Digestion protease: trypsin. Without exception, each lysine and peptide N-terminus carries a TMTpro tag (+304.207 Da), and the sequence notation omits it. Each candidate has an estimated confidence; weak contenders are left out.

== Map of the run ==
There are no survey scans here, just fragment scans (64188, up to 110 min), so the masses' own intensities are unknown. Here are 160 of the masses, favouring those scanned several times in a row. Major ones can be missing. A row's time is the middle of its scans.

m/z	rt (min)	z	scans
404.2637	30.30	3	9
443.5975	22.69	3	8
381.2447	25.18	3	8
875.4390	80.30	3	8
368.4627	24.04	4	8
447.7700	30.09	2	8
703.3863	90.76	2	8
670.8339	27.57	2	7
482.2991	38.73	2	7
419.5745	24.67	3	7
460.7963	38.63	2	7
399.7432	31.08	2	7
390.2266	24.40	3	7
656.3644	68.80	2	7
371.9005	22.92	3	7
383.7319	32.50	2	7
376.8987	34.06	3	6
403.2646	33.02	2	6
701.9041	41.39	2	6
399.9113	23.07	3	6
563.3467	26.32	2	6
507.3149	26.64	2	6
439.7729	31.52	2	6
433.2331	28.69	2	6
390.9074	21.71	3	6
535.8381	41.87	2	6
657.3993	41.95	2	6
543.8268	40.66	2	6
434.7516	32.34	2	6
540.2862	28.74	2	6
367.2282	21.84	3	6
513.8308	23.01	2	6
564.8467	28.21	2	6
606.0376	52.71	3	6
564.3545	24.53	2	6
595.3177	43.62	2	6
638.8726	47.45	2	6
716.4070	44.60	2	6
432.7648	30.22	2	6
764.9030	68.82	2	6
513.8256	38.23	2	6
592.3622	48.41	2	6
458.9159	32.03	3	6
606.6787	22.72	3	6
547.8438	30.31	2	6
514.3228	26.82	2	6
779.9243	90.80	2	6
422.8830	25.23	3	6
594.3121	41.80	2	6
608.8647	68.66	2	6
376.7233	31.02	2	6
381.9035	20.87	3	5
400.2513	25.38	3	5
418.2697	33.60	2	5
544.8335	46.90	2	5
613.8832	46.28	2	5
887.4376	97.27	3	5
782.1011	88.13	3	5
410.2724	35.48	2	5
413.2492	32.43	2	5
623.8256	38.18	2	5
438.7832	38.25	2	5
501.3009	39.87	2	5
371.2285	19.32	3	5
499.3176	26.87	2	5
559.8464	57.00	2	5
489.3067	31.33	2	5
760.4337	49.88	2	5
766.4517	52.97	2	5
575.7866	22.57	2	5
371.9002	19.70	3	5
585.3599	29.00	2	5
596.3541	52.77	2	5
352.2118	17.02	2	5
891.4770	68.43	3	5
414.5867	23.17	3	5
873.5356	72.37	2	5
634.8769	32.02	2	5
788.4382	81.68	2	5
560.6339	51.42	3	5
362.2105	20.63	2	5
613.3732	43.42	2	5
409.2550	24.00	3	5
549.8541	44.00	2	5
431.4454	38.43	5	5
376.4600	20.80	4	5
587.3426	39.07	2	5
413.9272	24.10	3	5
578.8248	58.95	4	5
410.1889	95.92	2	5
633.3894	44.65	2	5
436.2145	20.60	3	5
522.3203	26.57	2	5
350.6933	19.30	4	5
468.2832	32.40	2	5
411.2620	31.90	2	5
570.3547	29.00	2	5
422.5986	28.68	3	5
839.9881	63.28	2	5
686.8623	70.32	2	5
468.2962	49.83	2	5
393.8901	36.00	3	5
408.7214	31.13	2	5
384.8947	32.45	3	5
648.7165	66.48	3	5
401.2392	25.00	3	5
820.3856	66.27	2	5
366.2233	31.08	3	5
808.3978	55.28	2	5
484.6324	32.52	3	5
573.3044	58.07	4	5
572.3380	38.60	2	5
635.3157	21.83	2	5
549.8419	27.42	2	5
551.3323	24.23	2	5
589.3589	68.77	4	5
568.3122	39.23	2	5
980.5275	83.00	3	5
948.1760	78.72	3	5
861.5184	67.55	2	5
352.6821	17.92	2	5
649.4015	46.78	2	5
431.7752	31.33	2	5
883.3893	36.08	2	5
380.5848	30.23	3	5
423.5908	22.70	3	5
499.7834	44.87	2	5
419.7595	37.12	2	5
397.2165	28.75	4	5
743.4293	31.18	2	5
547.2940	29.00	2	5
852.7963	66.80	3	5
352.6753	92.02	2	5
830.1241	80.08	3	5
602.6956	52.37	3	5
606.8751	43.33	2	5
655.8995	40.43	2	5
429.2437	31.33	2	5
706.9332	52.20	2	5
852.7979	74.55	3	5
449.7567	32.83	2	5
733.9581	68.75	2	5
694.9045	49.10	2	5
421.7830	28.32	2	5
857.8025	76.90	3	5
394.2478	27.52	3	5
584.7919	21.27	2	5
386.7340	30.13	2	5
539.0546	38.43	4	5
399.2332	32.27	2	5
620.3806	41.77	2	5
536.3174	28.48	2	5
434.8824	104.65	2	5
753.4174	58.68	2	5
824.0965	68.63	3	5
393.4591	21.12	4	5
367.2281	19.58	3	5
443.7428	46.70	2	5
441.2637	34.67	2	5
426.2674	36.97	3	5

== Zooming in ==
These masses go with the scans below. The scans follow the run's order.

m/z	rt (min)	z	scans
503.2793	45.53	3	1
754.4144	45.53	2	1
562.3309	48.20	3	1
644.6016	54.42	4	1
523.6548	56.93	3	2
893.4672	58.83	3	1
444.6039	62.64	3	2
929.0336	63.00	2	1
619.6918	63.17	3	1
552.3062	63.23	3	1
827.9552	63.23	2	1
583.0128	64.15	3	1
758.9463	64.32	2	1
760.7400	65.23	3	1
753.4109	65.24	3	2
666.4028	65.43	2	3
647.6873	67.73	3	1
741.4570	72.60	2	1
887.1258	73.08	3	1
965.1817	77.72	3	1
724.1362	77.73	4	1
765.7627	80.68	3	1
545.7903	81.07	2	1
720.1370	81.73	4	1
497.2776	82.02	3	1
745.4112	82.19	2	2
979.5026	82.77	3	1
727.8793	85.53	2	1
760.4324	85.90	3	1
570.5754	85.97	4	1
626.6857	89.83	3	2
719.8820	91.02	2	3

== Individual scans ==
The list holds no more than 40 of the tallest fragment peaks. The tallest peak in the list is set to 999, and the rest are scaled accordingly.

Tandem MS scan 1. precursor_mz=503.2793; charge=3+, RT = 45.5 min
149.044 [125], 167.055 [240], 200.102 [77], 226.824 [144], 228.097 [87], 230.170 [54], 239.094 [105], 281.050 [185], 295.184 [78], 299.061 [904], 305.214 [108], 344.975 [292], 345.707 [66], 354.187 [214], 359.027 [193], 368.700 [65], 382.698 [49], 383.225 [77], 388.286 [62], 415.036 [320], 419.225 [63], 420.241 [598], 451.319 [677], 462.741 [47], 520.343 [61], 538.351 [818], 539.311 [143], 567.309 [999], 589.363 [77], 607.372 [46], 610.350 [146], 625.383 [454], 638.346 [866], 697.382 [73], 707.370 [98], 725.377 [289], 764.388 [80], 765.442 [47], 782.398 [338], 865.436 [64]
Candidate: DFASGTSSK 99%
Labelled peaks: 567.309 [b2], 638.346 [b3], 538.351 [y2], 451.319 [y1], 420.241 [b1], 625.383 [y3], 782.398 [b5], 725.377 [b4], 610.350 [a3], 539.311 [a2], 305.214 [intact tag], 707.370 [b4-H2O], 764.388 [b5-H2O], 383.225 [y5-H2O^2], 697.382 [a4], 865.436 [b6-H2O], 520.343 [y2-H2O], 765.442 [y5-H2O], 607.372 [y3-H2O]

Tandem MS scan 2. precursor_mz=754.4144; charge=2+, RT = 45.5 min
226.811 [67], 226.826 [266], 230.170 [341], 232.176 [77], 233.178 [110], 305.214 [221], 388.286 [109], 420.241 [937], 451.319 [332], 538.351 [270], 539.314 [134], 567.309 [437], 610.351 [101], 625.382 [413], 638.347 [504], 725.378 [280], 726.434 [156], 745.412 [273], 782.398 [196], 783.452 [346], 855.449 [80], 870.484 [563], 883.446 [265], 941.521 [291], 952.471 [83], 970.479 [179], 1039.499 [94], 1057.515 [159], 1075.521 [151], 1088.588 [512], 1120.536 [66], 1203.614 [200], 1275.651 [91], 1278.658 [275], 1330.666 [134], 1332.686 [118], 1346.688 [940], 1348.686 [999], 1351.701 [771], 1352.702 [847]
The same neutral mass as scan 1, at another charge and at about the same time. Recurring here: scan 1's b1, b2, b3, b4, b5, y1, y2 and y3.
Candidate: DFASGTSSK 99%
Labelled peaks: 420.241 [b1], 870.484 [y6], 1088.588 [y8], 638.347 [b3], 567.309 [b2], 625.382 [y3], 783.452 [y5], 451.319 [y1], 941.521 [y7], 725.378 [b4], 745.412 [parent-H2O^2], 538.351 [y2], 883.446 [b6], 305.214 [intact tag], 782.398 [b5], 970.479 [b7], 1057.515 [b8], 726.434 [y4], 539.314 [a2], 610.351 [a3], 1039.499 [b8-H2O], 952.471 [b7-H2O], 855.449 [a6]

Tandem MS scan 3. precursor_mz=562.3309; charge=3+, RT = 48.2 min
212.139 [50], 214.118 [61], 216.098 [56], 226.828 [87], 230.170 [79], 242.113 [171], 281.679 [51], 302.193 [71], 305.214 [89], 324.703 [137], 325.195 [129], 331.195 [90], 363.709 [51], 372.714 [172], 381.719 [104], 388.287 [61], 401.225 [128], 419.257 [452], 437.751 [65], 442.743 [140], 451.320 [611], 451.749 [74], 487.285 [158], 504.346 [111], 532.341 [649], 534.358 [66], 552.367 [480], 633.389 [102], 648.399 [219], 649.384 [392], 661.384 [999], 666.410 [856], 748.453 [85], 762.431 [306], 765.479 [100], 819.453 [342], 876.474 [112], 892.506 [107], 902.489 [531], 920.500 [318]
Candidate: NLETGTVNTK 99%
Labelled peaks: 661.384 [b3], 666.410 [y3], 532.341 [b2], 451.320 [y1], 902.489 [b6-H2O], 552.367 [y2], 419.257 [b1], 649.384 [y3-NH3], 819.453 [b5], 920.500 [b6], 762.431 [b4], 648.399 [y3-H2O], 324.703 [y3-H2O^2], 325.195 [y3-NH3^2], 504.346 [a2], 892.506 [a6], 633.389 [a3], 765.479 [y4], 305.214 [intact tag], 748.453 [y4-NH3], 534.358 [y2-H2O], 214.118 [internal-VN], 216.098 [internal-NT]

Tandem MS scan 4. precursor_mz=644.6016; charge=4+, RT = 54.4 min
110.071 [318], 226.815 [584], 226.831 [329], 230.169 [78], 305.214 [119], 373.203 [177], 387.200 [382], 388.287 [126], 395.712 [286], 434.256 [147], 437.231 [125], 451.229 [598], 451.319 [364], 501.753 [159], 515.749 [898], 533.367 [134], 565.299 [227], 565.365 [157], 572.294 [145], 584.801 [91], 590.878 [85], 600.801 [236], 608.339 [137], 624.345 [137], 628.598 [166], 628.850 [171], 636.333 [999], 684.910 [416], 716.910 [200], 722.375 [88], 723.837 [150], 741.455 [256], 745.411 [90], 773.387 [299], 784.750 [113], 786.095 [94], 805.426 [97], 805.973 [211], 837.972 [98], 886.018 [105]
Candidate: EMAHQELGMDVM[+15.9949]KK 98%
Labelled peaks: 636.333 [b3], 515.749 [b6^2], 451.229 [b5^2], 684.910 [y7-CH4SO^2], 387.200 [b4^2], 451.319 [y1], 110.071 [immonium H], 773.387 [b4], 600.801 [b8^2], 565.299 [b2], 805.973 [y9-CH4SO^2], 716.910 [y7^2], 628.850 [parent-CH4SO^4 isotope], 628.598 [parent-CH4SO^4], 565.365 [y4^2], 723.837 [b10^2], 434.256 [b1], 572.294 [b7^2], 608.339 [a3], 533.367 [y4-CH4SO^2], 305.214 [intact tag], 837.972 [y9^2]

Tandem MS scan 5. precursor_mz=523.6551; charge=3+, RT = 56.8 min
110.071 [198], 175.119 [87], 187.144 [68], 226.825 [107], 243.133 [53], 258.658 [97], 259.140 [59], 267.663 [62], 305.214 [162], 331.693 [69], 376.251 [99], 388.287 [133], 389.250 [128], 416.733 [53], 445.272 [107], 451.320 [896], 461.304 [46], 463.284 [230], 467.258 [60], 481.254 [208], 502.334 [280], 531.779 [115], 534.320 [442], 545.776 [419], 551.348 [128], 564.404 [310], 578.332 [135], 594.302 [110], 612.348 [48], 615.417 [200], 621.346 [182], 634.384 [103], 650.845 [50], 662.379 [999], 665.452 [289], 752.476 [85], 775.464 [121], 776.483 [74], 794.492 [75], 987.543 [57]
Candidate: ASAQLETIK 99%
Labelled peaks: 662.379 [b4], 451.320 [y1], 534.320 [b3], 564.404 [y2], 665.452 [y3], 463.284 [b2], 305.214 [intact tag], 775.464 [b5], 445.272 [b2-H2O], 634.384 [a4], 376.251 [b1], 794.492 [y4], 776.483 [y4-H2O], 987.543 [b7-H2O], 243.133 [internal-LE]

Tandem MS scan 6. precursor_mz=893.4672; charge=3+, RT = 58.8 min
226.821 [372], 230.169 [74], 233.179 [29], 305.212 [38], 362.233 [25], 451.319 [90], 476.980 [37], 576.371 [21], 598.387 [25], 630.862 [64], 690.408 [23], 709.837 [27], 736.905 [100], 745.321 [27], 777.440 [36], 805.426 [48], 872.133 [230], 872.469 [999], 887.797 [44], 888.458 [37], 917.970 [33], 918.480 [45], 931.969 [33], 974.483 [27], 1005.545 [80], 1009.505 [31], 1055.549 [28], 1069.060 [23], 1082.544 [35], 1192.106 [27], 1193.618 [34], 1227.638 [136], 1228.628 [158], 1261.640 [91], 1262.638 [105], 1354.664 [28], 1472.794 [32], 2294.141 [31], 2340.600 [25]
Candidate: GTLNSVEVRPDSSSEM[+15.9949]AFK 99%
Labelled peaks: 872.133 [parent-CH4SO^3], 736.905 [b11^2], 451.319 [y1], 1005.545 [b7], 630.862 [b9^2], 887.797 [parent-NH3^3], 305.212 [intact tag], 777.440 [b5], 931.969 [b15^2], 1472.794 [b11], 709.837 [y10^2], 362.233 [b1], 598.387 [y2], 690.408 [b4], 576.371 [b3]

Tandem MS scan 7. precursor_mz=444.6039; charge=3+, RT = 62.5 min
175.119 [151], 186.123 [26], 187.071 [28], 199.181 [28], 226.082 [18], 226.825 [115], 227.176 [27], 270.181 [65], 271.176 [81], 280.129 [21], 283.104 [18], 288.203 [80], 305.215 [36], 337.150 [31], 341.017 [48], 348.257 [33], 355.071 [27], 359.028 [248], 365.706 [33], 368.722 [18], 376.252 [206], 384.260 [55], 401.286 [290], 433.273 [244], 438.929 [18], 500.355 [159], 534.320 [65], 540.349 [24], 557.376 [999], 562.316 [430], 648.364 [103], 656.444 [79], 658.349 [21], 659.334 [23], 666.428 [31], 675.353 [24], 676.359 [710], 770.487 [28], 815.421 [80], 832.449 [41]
Candidate: AGENVGVLLR 99%
Labelled peaks: 557.376 [y5], 676.359 [b4], 562.316 [b3], 401.286 [y3], 433.273 [b2], 376.252 [b1], 500.355 [y4], 175.119 [y1], 648.364 [a4], 271.176 [y2-NH3], 815.421 [b6-NH3], 288.203 [y2], 656.444 [y6], 270.181 [internal-GVL], 534.320 [a3], 384.260 [y3-NH3], 832.449 [b6], 305.215 [intact tag], 348.257 [a1], 770.487 [y7], 187.071 [internal-GE], 199.181 [internal-LL-CO], 227.176 [internal-LL], 540.349 [y5-NH3], 659.334 [b4-NH3], 658.349 [b4-H2O], 438.929 [parent-NH3^3]

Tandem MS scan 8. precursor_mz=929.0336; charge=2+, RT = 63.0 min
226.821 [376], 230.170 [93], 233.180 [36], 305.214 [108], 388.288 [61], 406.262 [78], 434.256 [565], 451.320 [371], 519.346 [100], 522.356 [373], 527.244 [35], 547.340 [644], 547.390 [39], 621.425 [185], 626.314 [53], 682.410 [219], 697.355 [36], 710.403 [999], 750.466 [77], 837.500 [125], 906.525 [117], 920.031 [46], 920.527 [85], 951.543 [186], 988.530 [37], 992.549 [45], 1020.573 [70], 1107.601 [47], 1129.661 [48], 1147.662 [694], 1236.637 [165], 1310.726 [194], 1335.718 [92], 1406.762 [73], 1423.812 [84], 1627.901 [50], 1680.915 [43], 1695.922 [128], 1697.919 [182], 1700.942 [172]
Candidate: ELYPVNSEVAK 99%
Labelled peaks: 710.403 [b3], 1147.662 [y8], 547.340 [b2], 434.256 [b1], 522.356 [y2], 451.320 [y1], 682.410 [a3], 1310.726 [y9], 951.543 [y6], 621.425 [y3], 1236.637 [b8], 837.500 [y5], 906.525 [b5], 305.214 [intact tag], 519.346 [a2], 1335.718 [b9], 920.527 [parent-NH3^2], 1423.812 [y10], 406.262 [a1], 750.466 [y4], 1020.573 [b6], 626.314 [internal-PVNSEV], 1129.661 [y8-H2O], 1107.601 [b7], 920.031 [parent-H2O^2], 527.244 [internal-PVNSE]

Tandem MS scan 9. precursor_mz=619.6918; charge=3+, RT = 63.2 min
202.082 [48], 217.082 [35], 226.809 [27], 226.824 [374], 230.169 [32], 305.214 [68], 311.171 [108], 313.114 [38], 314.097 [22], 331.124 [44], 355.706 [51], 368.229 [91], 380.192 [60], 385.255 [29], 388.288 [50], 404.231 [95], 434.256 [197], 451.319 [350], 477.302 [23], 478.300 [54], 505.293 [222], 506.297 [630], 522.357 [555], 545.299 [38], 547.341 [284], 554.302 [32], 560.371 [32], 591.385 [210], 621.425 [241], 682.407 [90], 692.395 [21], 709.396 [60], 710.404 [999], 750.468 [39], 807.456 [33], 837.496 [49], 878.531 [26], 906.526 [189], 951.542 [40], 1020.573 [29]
The same neutral mass as scan 8, in a different charge state and at about the same time. The peaks in common include that scan's b5, b6, y1, y2, y3, y4, y5 and y6.
Candidate: ELYPVNSEVAK 99%
Labelled peaks: 710.404 [b3], 522.357 [y2], 451.319 [y1], 547.341 [b2], 621.425 [y3], 434.256 [b1], 906.526 [b5], 311.171 [internal-PVN], 682.407 [a3], 305.214 [intact tag], 837.496 [y5], 202.082 [internal-NS], 331.124 [internal-NSE], 951.542 [y6], 750.468 [y4], 313.114 [internal-NSE-H2O], 217.082 [internal-SE], 807.456 [b4], 1020.573 [b6], 878.531 [a5], 692.395 [b3-H2O]

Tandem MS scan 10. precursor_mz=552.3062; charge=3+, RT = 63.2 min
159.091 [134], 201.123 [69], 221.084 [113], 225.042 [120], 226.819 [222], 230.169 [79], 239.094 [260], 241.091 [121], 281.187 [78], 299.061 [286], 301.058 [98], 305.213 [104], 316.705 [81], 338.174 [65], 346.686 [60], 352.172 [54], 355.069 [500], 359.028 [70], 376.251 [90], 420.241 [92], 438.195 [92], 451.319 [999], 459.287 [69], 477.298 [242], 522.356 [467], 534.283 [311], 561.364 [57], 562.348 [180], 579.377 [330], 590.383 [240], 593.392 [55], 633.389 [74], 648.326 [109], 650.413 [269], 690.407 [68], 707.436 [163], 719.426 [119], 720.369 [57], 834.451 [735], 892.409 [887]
Candidate: DNWGDLAQK 99%
Labelled peaks: 451.319 [y1], 892.409 [b5], 579.377 [y2], 534.283 [b2], 650.413 [y3], 562.348 [y2-NH3], 159.091 [immonium W], 305.213 [intact tag], 420.241 [b1], 633.389 [y3-NH3], 561.364 [y2-H2O], 720.369 [b3]
Apparently also in the isolation window: ATLEDLGQAK, 3+, precursor 551.99. Ions: 477.298 [b2], 522.356 [y2], 590.383 [b3], 707.436 [y4], 719.426 [b4], 834.451 [b5]

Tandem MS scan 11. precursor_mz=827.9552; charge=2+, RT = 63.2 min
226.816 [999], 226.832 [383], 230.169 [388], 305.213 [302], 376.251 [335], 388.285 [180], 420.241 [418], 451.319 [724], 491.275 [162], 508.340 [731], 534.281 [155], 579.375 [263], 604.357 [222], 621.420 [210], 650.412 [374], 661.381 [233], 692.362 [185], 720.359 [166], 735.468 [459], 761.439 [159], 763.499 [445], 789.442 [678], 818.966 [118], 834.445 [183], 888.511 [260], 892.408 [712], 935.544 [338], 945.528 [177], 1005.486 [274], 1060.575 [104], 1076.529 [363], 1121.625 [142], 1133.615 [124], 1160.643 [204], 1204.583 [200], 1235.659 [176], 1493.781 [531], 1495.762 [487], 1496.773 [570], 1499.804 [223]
Same neutral mass as scan 10, in a different charge state and at about the same time. The peaks in common include that scan's b1, b2, b3, b5, y1, y2 and y3.
Candidate: DNWGDLAQK 99%
Labelled peaks: 451.319 [y1], 892.408 [b5], 763.499 [y4], 420.241 [b1], 650.412 [y3], 1076.529 [b7], 935.544 [y6], 305.213 [intact tag], 1005.486 [b6], 579.375 [y2], 1204.583 [b8], 692.362 [a3], 1235.659 [y8], 720.359 [b3], 534.281 [b2], 1121.625 [y7]

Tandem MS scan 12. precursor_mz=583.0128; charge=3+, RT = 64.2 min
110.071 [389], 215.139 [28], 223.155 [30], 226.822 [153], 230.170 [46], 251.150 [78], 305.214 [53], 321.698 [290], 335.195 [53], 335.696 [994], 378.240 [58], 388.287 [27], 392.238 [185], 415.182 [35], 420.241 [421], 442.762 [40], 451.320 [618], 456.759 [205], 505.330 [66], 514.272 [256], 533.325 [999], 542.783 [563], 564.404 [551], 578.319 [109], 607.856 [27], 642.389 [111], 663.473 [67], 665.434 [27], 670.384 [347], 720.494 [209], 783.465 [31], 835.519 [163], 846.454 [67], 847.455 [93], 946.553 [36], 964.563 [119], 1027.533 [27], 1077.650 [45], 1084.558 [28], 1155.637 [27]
Candidate: DLHLEDGVIK 99%
Labelled peaks: 533.325 [b2], 335.696 [b3^2], 451.320 [y1], 542.783 [b7^2], 564.404 [y2], 420.241 [b1], 110.071 [immonium H], 670.384 [b3], 514.272 [b6^2], 720.494 [y4], 456.759 [b5^2], 392.238 [b4^2], 835.519 [y5], 964.563 [y6], 642.389 [a3], 251.150 [internal-LH], 663.473 [y3], 505.330 [a2], 305.214 [intact tag], 1077.650 [y7], 946.553 [y6-H2O], 415.182 [internal-LEDG], 783.465 [b4], 223.155 [internal-LH-CO], 1084.558 [b7], 607.856 [y8^2], 1027.533 [b6]

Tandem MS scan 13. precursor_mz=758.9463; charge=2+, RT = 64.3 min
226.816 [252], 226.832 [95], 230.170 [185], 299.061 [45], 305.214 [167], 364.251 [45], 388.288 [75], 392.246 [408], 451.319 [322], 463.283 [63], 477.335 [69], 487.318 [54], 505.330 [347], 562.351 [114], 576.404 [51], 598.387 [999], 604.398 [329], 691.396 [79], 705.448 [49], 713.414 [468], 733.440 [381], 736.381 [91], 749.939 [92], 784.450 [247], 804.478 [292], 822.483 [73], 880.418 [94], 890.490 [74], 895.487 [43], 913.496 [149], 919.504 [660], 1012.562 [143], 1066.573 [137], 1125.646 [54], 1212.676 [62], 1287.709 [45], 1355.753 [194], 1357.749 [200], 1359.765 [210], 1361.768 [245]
Candidate: SIVEAN[+0.9840]FK 99%
Labelled peaks: 598.387 [y2], 919.504 [b6], 713.414 [y3], 392.246 [b1], 733.440 [b4], 505.330 [b2], 604.398 [b3], 451.319 [y1], 804.478 [b5], 784.450 [y4], 305.214 [intact tag], 913.496 [y5], 1012.562 [y6], 1066.573 [b7], 749.939 [parent-H2O^2], 477.335 [a2], 1125.646 [y7], 487.318 [b2-H2O], 576.404 [a3], 705.448 [a4], 364.251 [a1], 895.487 [y5-H2O]

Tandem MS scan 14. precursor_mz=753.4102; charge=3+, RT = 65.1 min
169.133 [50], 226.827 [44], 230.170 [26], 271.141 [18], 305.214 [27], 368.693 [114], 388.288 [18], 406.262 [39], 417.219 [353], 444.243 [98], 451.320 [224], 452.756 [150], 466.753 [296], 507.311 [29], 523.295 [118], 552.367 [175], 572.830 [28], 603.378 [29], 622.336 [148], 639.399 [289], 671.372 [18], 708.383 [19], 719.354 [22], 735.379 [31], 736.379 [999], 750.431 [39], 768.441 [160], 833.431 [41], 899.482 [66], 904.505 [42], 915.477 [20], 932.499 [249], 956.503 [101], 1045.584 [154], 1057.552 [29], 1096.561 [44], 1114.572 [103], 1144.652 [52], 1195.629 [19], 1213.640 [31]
Candidate: TTDNPVLVGTGMESTK 99%
Labelled peaks: 736.379 [b4], 639.399 [y3], 932.499 [b6], 451.320 [y1], 552.367 [y2], 768.441 [y4], 1045.584 [b7], 622.336 [b3], 1114.572 [y8], 956.503 [y6], 899.482 [y5], 1144.652 [b8], 1096.561 [y8-H2O], 904.505 [a6], 833.431 [b5], 750.431 [y4-H2O], 406.262 [b1], 1213.640 [y9], 1057.552 [y7], 507.311 [b2], 305.214 [intact tag], 719.354 [b4-NH3], 915.477 [b6-NH3], 708.383 [a4], 1195.629 [y9-H2O]

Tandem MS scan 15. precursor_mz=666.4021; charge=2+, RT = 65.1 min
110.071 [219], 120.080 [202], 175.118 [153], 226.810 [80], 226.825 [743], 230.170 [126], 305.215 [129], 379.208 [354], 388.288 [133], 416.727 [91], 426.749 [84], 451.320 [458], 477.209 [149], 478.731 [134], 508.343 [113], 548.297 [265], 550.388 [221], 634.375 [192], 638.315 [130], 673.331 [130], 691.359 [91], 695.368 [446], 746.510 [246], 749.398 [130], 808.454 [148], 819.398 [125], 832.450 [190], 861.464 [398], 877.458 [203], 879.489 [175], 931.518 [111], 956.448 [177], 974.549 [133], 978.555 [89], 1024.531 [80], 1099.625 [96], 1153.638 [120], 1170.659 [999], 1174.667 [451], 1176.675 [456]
Candidate: AGENVGVLLR 90%
Labelled peaks: 832.450 [b6], 175.118 [y1], 305.215 [intact tag], 931.518 [b7]

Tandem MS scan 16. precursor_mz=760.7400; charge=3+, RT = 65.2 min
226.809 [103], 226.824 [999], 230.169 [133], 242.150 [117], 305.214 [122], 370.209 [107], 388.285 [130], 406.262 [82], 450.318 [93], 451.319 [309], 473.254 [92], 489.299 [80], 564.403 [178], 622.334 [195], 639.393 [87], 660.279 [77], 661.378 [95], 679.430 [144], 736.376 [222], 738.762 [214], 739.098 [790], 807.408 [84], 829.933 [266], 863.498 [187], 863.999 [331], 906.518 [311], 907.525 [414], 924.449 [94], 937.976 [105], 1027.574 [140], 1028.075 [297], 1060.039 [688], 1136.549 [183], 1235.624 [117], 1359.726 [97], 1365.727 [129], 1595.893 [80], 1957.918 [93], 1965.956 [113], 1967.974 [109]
Against scan 14, this peptide measures about 21.99 Da heavier. Recurring here: scan 14's b1, b3, b4, y1 and y3. Moved by the same mass: that scan's y8 to 1136.549, y9 to 1235.624.
Candidate: TTDNPVLVGTGMESTK plus a sodium ion in place of a proton (+21.982 Da), site not determined 90%
Labelled peaks: 451.319 [y1], 829.933 [y13^2], 736.376 [b4], 622.334 [b3], 1136.549 [y8], 1027.574 [b7-H2O], 305.214 [intact tag], 1235.624 [y9], 937.976 [y15^2], 1359.726 [b11], 639.393 [y3], 406.262 [b1], 489.299 [b2-H2O]

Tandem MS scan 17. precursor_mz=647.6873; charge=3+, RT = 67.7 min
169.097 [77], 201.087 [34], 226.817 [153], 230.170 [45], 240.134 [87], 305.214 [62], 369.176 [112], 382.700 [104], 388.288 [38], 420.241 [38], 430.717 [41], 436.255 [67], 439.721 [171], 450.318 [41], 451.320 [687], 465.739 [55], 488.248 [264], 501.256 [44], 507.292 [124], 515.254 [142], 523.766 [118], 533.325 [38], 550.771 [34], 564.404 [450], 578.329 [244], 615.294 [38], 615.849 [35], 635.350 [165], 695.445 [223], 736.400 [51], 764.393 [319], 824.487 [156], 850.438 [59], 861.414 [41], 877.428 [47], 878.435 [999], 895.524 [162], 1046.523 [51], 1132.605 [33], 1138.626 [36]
Candidate: MAAGENPAAEMIK 99%
Labelled peaks: 878.435 [b6], 451.320 [y1], 564.404 [y2], 764.393 [b5], 578.329 [b3], 695.445 [y3], 635.350 [b4], 895.524 [y5], 824.487 [y4], 507.292 [b2], 369.176 [internal-PAAE], 240.134 [internal-PAA], 169.097 [internal-PA], 436.255 [b1], 305.214 [intact tag], 850.438 [a6], 1046.523 [b8], 736.400 [a5], 861.414 [b6-NH3], 201.087 [internal-AE]

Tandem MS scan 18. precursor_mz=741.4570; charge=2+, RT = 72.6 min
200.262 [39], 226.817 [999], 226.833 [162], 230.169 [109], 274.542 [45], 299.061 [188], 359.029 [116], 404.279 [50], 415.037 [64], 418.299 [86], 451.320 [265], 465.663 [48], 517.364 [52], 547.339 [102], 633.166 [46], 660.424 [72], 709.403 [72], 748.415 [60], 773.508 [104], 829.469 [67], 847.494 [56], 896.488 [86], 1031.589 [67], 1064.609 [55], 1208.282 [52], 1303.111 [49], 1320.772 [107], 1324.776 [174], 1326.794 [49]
Candidate: IELIEEK 95%
Labelled peaks: 451.320 [y1], 773.508 [b4], 547.339 [b2], 418.299 [b1], 660.424 [b3], 709.403 [y3], 1031.589 [b6], 1064.609 [y6]

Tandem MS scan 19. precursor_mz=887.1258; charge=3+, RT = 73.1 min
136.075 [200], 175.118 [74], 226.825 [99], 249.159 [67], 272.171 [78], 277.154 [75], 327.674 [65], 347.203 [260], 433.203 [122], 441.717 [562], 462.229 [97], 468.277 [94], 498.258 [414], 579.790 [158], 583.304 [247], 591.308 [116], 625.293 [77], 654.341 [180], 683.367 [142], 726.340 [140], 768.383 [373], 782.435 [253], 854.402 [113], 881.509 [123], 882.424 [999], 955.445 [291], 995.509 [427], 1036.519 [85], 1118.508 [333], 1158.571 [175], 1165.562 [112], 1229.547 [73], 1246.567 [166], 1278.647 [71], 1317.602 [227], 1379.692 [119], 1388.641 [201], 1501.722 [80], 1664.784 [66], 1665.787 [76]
Candidate: AGYSVVGNEVTLETYTYHVPR 90%
Labelled peaks: 782.435 [b5], 136.075 [immonium Y], 654.341 [y5-NH3], 683.367 [b4], 881.509 [b6], 1379.692 [y11], 1165.562 [y9], 1036.519 [y8], 272.171 [y2], 175.118 [y1], 1278.647 [y10], 327.674 [y5-NH3^2]

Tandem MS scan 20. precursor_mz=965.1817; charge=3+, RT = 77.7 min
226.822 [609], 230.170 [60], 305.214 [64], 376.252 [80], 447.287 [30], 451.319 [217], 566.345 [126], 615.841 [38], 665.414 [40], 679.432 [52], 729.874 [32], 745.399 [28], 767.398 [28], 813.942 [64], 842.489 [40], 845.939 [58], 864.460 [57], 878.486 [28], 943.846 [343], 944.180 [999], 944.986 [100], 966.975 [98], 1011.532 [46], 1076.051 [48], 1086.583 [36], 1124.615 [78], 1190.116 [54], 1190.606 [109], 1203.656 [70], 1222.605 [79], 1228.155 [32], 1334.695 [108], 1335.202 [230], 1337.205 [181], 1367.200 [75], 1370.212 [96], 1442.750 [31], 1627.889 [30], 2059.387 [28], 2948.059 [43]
Candidate: AAM[+15.9949]ESGVATRPIADFDVYIDK 90%
Labelled peaks: 944.180 [parent-CH4SO^3 isotope], 943.846 [parent-CH4SO^3], 451.319 [y1], 566.345 [y2], 376.252 [b1], 1203.656 [y7], 305.214 [intact tag], 845.939 [b14^2], 679.432 [y3], 842.489 [y4], 447.287 [b2], 878.486 [y12^2]
Apparently also in the isolation window: ITESEFLWQHNQDPMAVDK, 3+, precursor 966.16. Ions: 665.414 [y3], 864.460 [b5], 1011.532 [b6], 1124.615 [b7]

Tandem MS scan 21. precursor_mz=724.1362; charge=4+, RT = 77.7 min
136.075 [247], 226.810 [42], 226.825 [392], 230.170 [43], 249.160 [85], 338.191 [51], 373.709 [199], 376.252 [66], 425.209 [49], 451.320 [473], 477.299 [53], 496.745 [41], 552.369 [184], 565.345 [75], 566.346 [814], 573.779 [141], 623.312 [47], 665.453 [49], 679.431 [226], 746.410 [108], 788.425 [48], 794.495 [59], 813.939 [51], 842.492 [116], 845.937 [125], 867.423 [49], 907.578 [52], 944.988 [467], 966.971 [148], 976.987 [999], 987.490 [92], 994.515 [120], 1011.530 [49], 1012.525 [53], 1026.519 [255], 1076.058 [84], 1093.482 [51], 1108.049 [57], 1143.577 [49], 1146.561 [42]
Same neutral mass as scan 20, in a different charge state and at about the same time. Shared peaks include that scan's b1, b14^2, y1, y2, y3 and y4.
Candidate: AAM[+15.9949]ESGVATRPIADFDVYIDK 90%
Labelled peaks: 976.987 [b16^2], 566.346 [y2], 451.320 [y1], 1026.519 [b17^2], 136.075 [immonium Y], 679.431 [y3], 845.937 [b14^2], 842.492 [y4], 376.252 [b1], 1108.049 [b18^2], 867.423 [b6], 788.425 [b13^2]
Apparently also in the isolation window: AGQNAMDATVLEITK, 3+, precursor 724.07. Ions: 552.369 [y2], 665.453 [y3], 746.410 [b5], 794.495 [y4], 907.578 [y5]

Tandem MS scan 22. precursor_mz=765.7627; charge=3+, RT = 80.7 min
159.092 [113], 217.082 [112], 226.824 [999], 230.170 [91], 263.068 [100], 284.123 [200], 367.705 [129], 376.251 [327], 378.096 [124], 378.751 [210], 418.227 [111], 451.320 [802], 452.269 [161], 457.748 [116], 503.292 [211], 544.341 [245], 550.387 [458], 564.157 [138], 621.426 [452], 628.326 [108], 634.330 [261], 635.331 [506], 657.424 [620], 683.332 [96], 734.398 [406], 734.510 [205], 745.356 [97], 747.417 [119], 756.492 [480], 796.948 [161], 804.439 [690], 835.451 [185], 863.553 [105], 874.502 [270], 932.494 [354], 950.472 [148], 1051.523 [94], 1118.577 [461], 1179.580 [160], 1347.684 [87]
Candidate: APAIVM[+15.9949]DDADLELAVK 99%
Labelled peaks: 451.320 [y1], 657.424 [b4], 756.492 [b5], 550.387 [y2], 621.426 [y3], 376.251 [b1], 544.341 [b3], 734.510 [y4], 378.096 [internal-M[+15.9949]DD], 863.553 [y5]
Apparently also in the isolation window: DSQVTDTQWQGLMSQLR, 3+, precursor 766.39. Ions: 503.292 [y4], 634.330 [y5], 635.331 [b3], 734.398 [b4], 747.417 [y6], 804.439 [y7], 835.451 [b5], 932.494 [y8], 950.472 [b6], 1051.523 [b7], 1118.577 [y9], 1179.580 [b8], 1347.684 [y11]

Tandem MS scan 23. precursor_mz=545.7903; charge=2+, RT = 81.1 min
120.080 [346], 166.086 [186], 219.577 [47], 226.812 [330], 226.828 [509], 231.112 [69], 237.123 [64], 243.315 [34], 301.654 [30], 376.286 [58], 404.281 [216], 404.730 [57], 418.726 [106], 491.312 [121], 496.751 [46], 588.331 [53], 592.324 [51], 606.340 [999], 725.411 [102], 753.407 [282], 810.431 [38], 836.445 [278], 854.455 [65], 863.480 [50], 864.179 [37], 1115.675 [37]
Candidate: VSDFTAF 99%
Labelled peaks: 606.340 [b3], 120.080 [immonium F], 753.407 [b4], 836.445 [b5-H2O], 404.281 [b1], 166.086 [y1], 491.312 [b2], 725.411 [a4], 854.455 [b5], 237.123 [y2], 376.286 [a1], 588.331 [b3-H2O]

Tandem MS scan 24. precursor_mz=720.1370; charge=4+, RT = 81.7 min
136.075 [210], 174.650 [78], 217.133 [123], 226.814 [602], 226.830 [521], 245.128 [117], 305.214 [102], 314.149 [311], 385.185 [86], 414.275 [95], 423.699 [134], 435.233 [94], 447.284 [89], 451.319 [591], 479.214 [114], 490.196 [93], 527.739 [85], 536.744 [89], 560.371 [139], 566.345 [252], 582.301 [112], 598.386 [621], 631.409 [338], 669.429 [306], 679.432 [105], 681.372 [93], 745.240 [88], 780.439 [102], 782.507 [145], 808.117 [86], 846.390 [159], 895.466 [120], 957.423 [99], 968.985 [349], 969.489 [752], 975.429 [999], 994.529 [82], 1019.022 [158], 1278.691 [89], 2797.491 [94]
Relative to scan 21, the neutral mass is about 16.00 Da lighter. The peaks in common include that scan's y1, y2 and y3. Moved by the same mass, divided by the ion's charge: scan 21's b13^2 to 780.439, b16^2 to 968.985.
Candidate: AAMESGVATRPIADFDVYIDK 90%
Labelled peaks: 969.489 [b16^2 isotope], 451.319 [y1], 968.985 [b16^2], 566.345 [y2], 136.075 [immonium Y], 679.432 [y3], 305.214 [intact tag], 780.439 [b13^2], 447.284 [b2], 1278.691 [b10]

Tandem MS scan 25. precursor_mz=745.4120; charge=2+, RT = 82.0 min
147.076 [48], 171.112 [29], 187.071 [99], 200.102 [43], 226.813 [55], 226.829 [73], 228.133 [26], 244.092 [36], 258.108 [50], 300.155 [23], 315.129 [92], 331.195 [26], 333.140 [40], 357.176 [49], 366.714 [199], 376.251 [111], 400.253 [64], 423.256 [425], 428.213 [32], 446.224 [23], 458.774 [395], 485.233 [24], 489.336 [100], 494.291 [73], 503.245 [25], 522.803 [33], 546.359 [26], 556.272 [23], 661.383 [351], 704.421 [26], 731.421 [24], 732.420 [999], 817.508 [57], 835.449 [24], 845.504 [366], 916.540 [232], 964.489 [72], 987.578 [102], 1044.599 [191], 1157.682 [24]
Candidate: AIGDAIAAGLGEGA 99%
Labelled peaks: 732.420 [b5], 845.504 [b6], 661.383 [b4], 916.540 [b7], 1044.599 [b9], 376.251 [b1], 987.578 [b8], 489.336 [b2], 187.071 [internal-DA], 315.129 [y4-H2O], 817.508 [a6], 258.108 [y3-H2O], 357.176 [internal-IGDA], 147.076 [y2], 200.102 [internal-AAG], 333.140 [y4], 244.092 [internal-GDA], 428.213 [y5-H2O], 171.112 [internal-IG], 228.133 [internal-GLG], 546.359 [b3], 704.421 [a5], 503.245 [y6], 485.233 [y6-H2O], 1157.682 [b10], 556.272 [y7-H2O], 300.155 [internal-DAI], 446.224 [y5]

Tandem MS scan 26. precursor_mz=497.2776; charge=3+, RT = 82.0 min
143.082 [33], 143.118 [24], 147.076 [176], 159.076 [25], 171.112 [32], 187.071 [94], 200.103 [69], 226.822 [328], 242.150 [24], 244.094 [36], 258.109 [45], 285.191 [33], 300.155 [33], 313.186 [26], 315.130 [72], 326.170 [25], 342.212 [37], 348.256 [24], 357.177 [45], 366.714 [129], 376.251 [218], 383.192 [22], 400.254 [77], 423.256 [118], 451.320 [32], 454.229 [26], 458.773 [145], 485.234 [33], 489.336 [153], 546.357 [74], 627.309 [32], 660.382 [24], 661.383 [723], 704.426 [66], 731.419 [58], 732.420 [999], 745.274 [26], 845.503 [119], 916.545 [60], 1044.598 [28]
The same neutral mass as scan 25, at another charge and at about the same time. The peaks in common include scan 25's b2, b3, b4, b5, b6, b7, b9 and y2.
Candidate: AIGDAIAAGLGEGA 99%
Labelled peaks: 732.420 [b5], 661.383 [b4], 376.251 [b1], 147.076 [y2], 489.336 [b2], 845.503 [b6], 187.071 [internal-DA], 546.357 [b3], 315.130 [y4-H2O], 200.103 [internal-AAG], 704.426 [a5], 916.545 [b7], 258.109 [y3-H2O], 357.177 [internal-IGDA], 244.094 [internal-GDA], 485.234 [y6-H2O], 300.155 [internal-DAI], 143.082 [internal-AA], 627.309 [y8-H2O], 171.112 [internal-IG], 1044.598 [b9], 313.186 [internal-IAAG], 159.076 [internal-DA-CO], 242.150 [internal-AGL], 348.256 [a1], 143.118 [internal-IG-CO]

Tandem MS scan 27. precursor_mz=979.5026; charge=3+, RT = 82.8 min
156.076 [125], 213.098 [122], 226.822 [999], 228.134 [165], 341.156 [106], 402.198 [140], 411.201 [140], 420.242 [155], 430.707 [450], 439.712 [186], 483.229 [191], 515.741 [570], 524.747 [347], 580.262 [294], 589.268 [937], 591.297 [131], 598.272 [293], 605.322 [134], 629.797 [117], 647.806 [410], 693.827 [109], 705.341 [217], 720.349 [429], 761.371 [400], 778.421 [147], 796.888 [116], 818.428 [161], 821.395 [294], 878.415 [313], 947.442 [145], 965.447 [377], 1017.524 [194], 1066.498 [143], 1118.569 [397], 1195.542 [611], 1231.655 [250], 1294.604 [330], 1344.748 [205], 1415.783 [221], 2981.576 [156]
Candidate: DANDTGSTEVQVALLTAQINHLQGH 99%
Labelled peaks: 1195.542 [b9], 720.349 [b4], 1118.569 [y10], 965.447 [b7], 1294.604 [b10], 878.415 [b6], 821.395 [b5], 1231.655 [y11], 1415.783 [y13], 705.341 [y6], 1344.748 [y12], 1017.524 [y9], 228.134 [internal-VQ], 818.428 [y7], 420.242 [b1], 947.442 [b7-H2O], 1066.498 [b8], 605.322 [b3], 591.297 [y5], 156.076 [y1], 213.098 [y2], 341.156 [y3]

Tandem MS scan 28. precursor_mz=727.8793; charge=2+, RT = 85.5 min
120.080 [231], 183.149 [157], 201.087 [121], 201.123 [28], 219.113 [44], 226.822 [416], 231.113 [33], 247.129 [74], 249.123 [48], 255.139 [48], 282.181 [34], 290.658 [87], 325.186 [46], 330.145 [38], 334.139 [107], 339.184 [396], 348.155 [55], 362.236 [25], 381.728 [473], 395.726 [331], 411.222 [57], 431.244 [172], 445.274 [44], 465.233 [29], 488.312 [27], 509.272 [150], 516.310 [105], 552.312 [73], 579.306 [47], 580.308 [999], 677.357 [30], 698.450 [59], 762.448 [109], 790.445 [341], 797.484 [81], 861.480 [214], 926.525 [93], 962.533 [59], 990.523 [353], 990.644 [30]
Candidate: GM[+15.9949]APIAEFADL 99%
Labelled peaks: 580.308 [b3], 990.523 [b7], 790.445 [b5], 120.080 [immonium F], 861.480 [b6], 509.272 [b2], 201.087 [internal-AE], 762.448 [a5], 334.139 [internal-FAD], 516.310 [b3-CH4SO], 926.525 [b7-CH4SO], 797.484 [b6-CH4SO], 247.129 [y2], 552.312 [a3], 962.533 [a7], 411.222 [internal-PIAE], 348.155 [internal-AEF], 445.274 [b2-CH4SO], 219.113 [internal-FA], 330.145 [internal-AEF-H2O], 282.181 [internal-API], 677.357 [b4], 465.233 [y4], 362.236 [b1]

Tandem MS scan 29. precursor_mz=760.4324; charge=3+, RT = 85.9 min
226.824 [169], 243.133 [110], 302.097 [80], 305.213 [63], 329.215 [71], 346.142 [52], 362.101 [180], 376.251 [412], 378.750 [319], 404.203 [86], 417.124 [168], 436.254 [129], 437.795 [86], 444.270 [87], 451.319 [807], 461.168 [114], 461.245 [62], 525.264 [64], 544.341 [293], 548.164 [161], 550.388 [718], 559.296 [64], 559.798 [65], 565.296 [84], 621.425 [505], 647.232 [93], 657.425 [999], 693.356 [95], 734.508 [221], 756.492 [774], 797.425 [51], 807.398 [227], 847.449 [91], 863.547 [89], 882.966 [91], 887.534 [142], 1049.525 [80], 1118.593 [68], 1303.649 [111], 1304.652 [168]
Relative to scan 22, the neutral mass is about 15.99 Da lighter. The peaks in common include scan 22's b3, b4, b5, y1, y2, y3, y4 and y5.
Candidate: APAIVMDDADLELAVK 99%
Labelled peaks: 657.425 [b4], 451.319 [y1], 756.492 [b5], 550.388 [y2], 621.425 [y3], 376.251 [b1], 544.341 [b3], 734.508 [y4], 362.101 [internal-MDD], 1304.652 [b10 isotope], 417.124 [internal-DDAD], 887.534 [b6], 461.168 [internal-VMDD], 1303.649 [b10], 243.133 [internal-LE], 863.547 [y5], 302.097 [internal-DDA], 305.213 [intact tag], 346.142 [internal-VMD]

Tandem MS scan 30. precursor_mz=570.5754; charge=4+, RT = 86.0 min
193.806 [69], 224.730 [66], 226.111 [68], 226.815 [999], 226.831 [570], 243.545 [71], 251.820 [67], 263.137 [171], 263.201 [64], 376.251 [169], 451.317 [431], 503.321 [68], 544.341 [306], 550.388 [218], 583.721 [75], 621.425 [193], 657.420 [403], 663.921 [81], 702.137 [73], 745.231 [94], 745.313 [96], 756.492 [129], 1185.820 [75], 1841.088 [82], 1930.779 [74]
The same neutral mass as scan 29, at another charge and at about the same time. The peaks in common include that scan's b1, b3, b4, b5, y1, y2 and y3.
Candidate: APAIVMDDADLELAVK 90%
Labelled peaks: 451.317 [y1], 657.420 [b4], 544.341 [b3], 550.388 [y2], 621.425 [y3], 376.251 [b1], 756.492 [b5]

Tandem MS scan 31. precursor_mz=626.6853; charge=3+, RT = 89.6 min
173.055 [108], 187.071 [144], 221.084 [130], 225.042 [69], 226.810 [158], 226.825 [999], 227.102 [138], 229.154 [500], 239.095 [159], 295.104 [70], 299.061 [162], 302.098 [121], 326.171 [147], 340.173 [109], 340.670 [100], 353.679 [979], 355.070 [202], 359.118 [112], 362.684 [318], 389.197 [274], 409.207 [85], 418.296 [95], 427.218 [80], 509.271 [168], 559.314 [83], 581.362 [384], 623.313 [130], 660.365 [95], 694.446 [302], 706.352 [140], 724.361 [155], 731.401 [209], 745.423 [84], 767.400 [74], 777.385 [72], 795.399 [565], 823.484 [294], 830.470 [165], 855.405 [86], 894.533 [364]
Candidate: LYIEAISEPEVTPI 90%
Labelled peaks: 229.154 [y2], 581.362 [b2], 894.533 [b5], 694.446 [b3], 823.484 [b4], 326.171 [internal-PEV], 418.296 [b1], 427.218 [internal-ISEP]

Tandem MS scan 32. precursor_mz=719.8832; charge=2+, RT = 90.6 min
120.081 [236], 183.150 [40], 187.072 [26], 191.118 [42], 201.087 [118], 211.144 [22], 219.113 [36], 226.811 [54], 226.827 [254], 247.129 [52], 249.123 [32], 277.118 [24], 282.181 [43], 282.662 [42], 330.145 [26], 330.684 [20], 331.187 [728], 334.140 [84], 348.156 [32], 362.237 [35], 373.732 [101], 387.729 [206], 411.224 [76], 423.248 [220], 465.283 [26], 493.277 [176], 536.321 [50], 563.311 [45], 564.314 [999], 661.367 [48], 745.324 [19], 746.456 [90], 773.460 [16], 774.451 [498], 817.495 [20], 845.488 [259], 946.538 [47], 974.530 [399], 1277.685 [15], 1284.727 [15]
Compared with scan 28, the neutral mass is about 15.99 Da lighter. The peaks in common include scan 28's b1 and y2. Shifted by that mass: that scan's b2 to 493.277, b3 to 564.314, b4 to 661.367, b5 to 774.451, b6 to 845.488.
Candidate: GMAPIAEFADL 99%
Labelled peaks: 564.314 [b3], 774.451 [b5], 974.530 [b7], 845.488 [b6], 120.081 [immonium F], 493.277 [b2], 201.087 [internal-AE], 746.456 [a5], 334.140 [internal-FAD], 411.224 [internal-PIAE], 247.129 [y2], 536.321 [a3], 661.367 [b4], 946.538 [a7], 282.181 [internal-API], 191.118 [internal-FA-CO], 183.150 [internal-PI-CO], 219.113 [internal-FA], 362.237 [b1], 249.123 [internal-EF-CO], 348.156 [internal-AEF], 187.072 [internal-AD], 465.283 [a2], 330.145 [internal-AEF-H2O], 277.118 [internal-EF], 211.144 [internal-PI], 817.495 [a6]

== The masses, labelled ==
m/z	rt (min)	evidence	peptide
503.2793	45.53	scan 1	DFASGTSSK
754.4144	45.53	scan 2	DFASGTSSK
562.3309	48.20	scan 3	NLETGTVNTK
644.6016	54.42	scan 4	EMAHQELGMDVM[+15.9949]KK
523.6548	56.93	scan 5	ASAQLETIK
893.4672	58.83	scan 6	GTLNSVEVRPDSSSEM[+15.9949]AFK
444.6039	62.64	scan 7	AGENVGVLLR
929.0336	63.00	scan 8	ELYPVNSEVAK
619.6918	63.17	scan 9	ELYPVNSEVAK
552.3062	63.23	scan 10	DNWGDLAQK
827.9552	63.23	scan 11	DNWGDLAQK
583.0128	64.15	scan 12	DLHLEDGVIK
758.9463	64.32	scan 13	SIVEAN[+0.9840]FK
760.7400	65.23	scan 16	TTDNPVLVGTGMESTK and a sodium ion in place of a proton (+21.982 Da), position not fixed by the fragments
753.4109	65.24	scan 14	TTDNPVLVGTGMESTK
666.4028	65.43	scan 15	AGENVGVLLR
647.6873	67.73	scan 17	MAAGENPAAEMIK
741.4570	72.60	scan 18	IELIEEK
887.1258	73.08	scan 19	AGYSVVGNEVTLETYTYHVPR
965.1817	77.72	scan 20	AAM[+15.9949]ESGVATRPIADFDVYIDK
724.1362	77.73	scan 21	AAM[+15.9949]ESGVATRPIADFDVYIDK
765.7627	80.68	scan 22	APAIVM[+15.9949]DDADLELAVK
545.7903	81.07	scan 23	VSDFTAF
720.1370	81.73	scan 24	AAMESGVATRPIADFDVYIDK
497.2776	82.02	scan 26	AIGDAIAAGLGEGA
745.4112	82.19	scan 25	AIGDAIAAGLGEGA
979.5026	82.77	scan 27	DANDTGSTEVQVALLTAQINHLQGH
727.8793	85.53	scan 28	GM[+15.9949]APIAEFADL
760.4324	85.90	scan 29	APAIVMDDADLELAVK
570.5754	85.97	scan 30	APAIVMDDADLELAVK
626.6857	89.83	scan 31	LYIEAISEPEVTPI
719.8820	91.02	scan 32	GMAPIAEFADL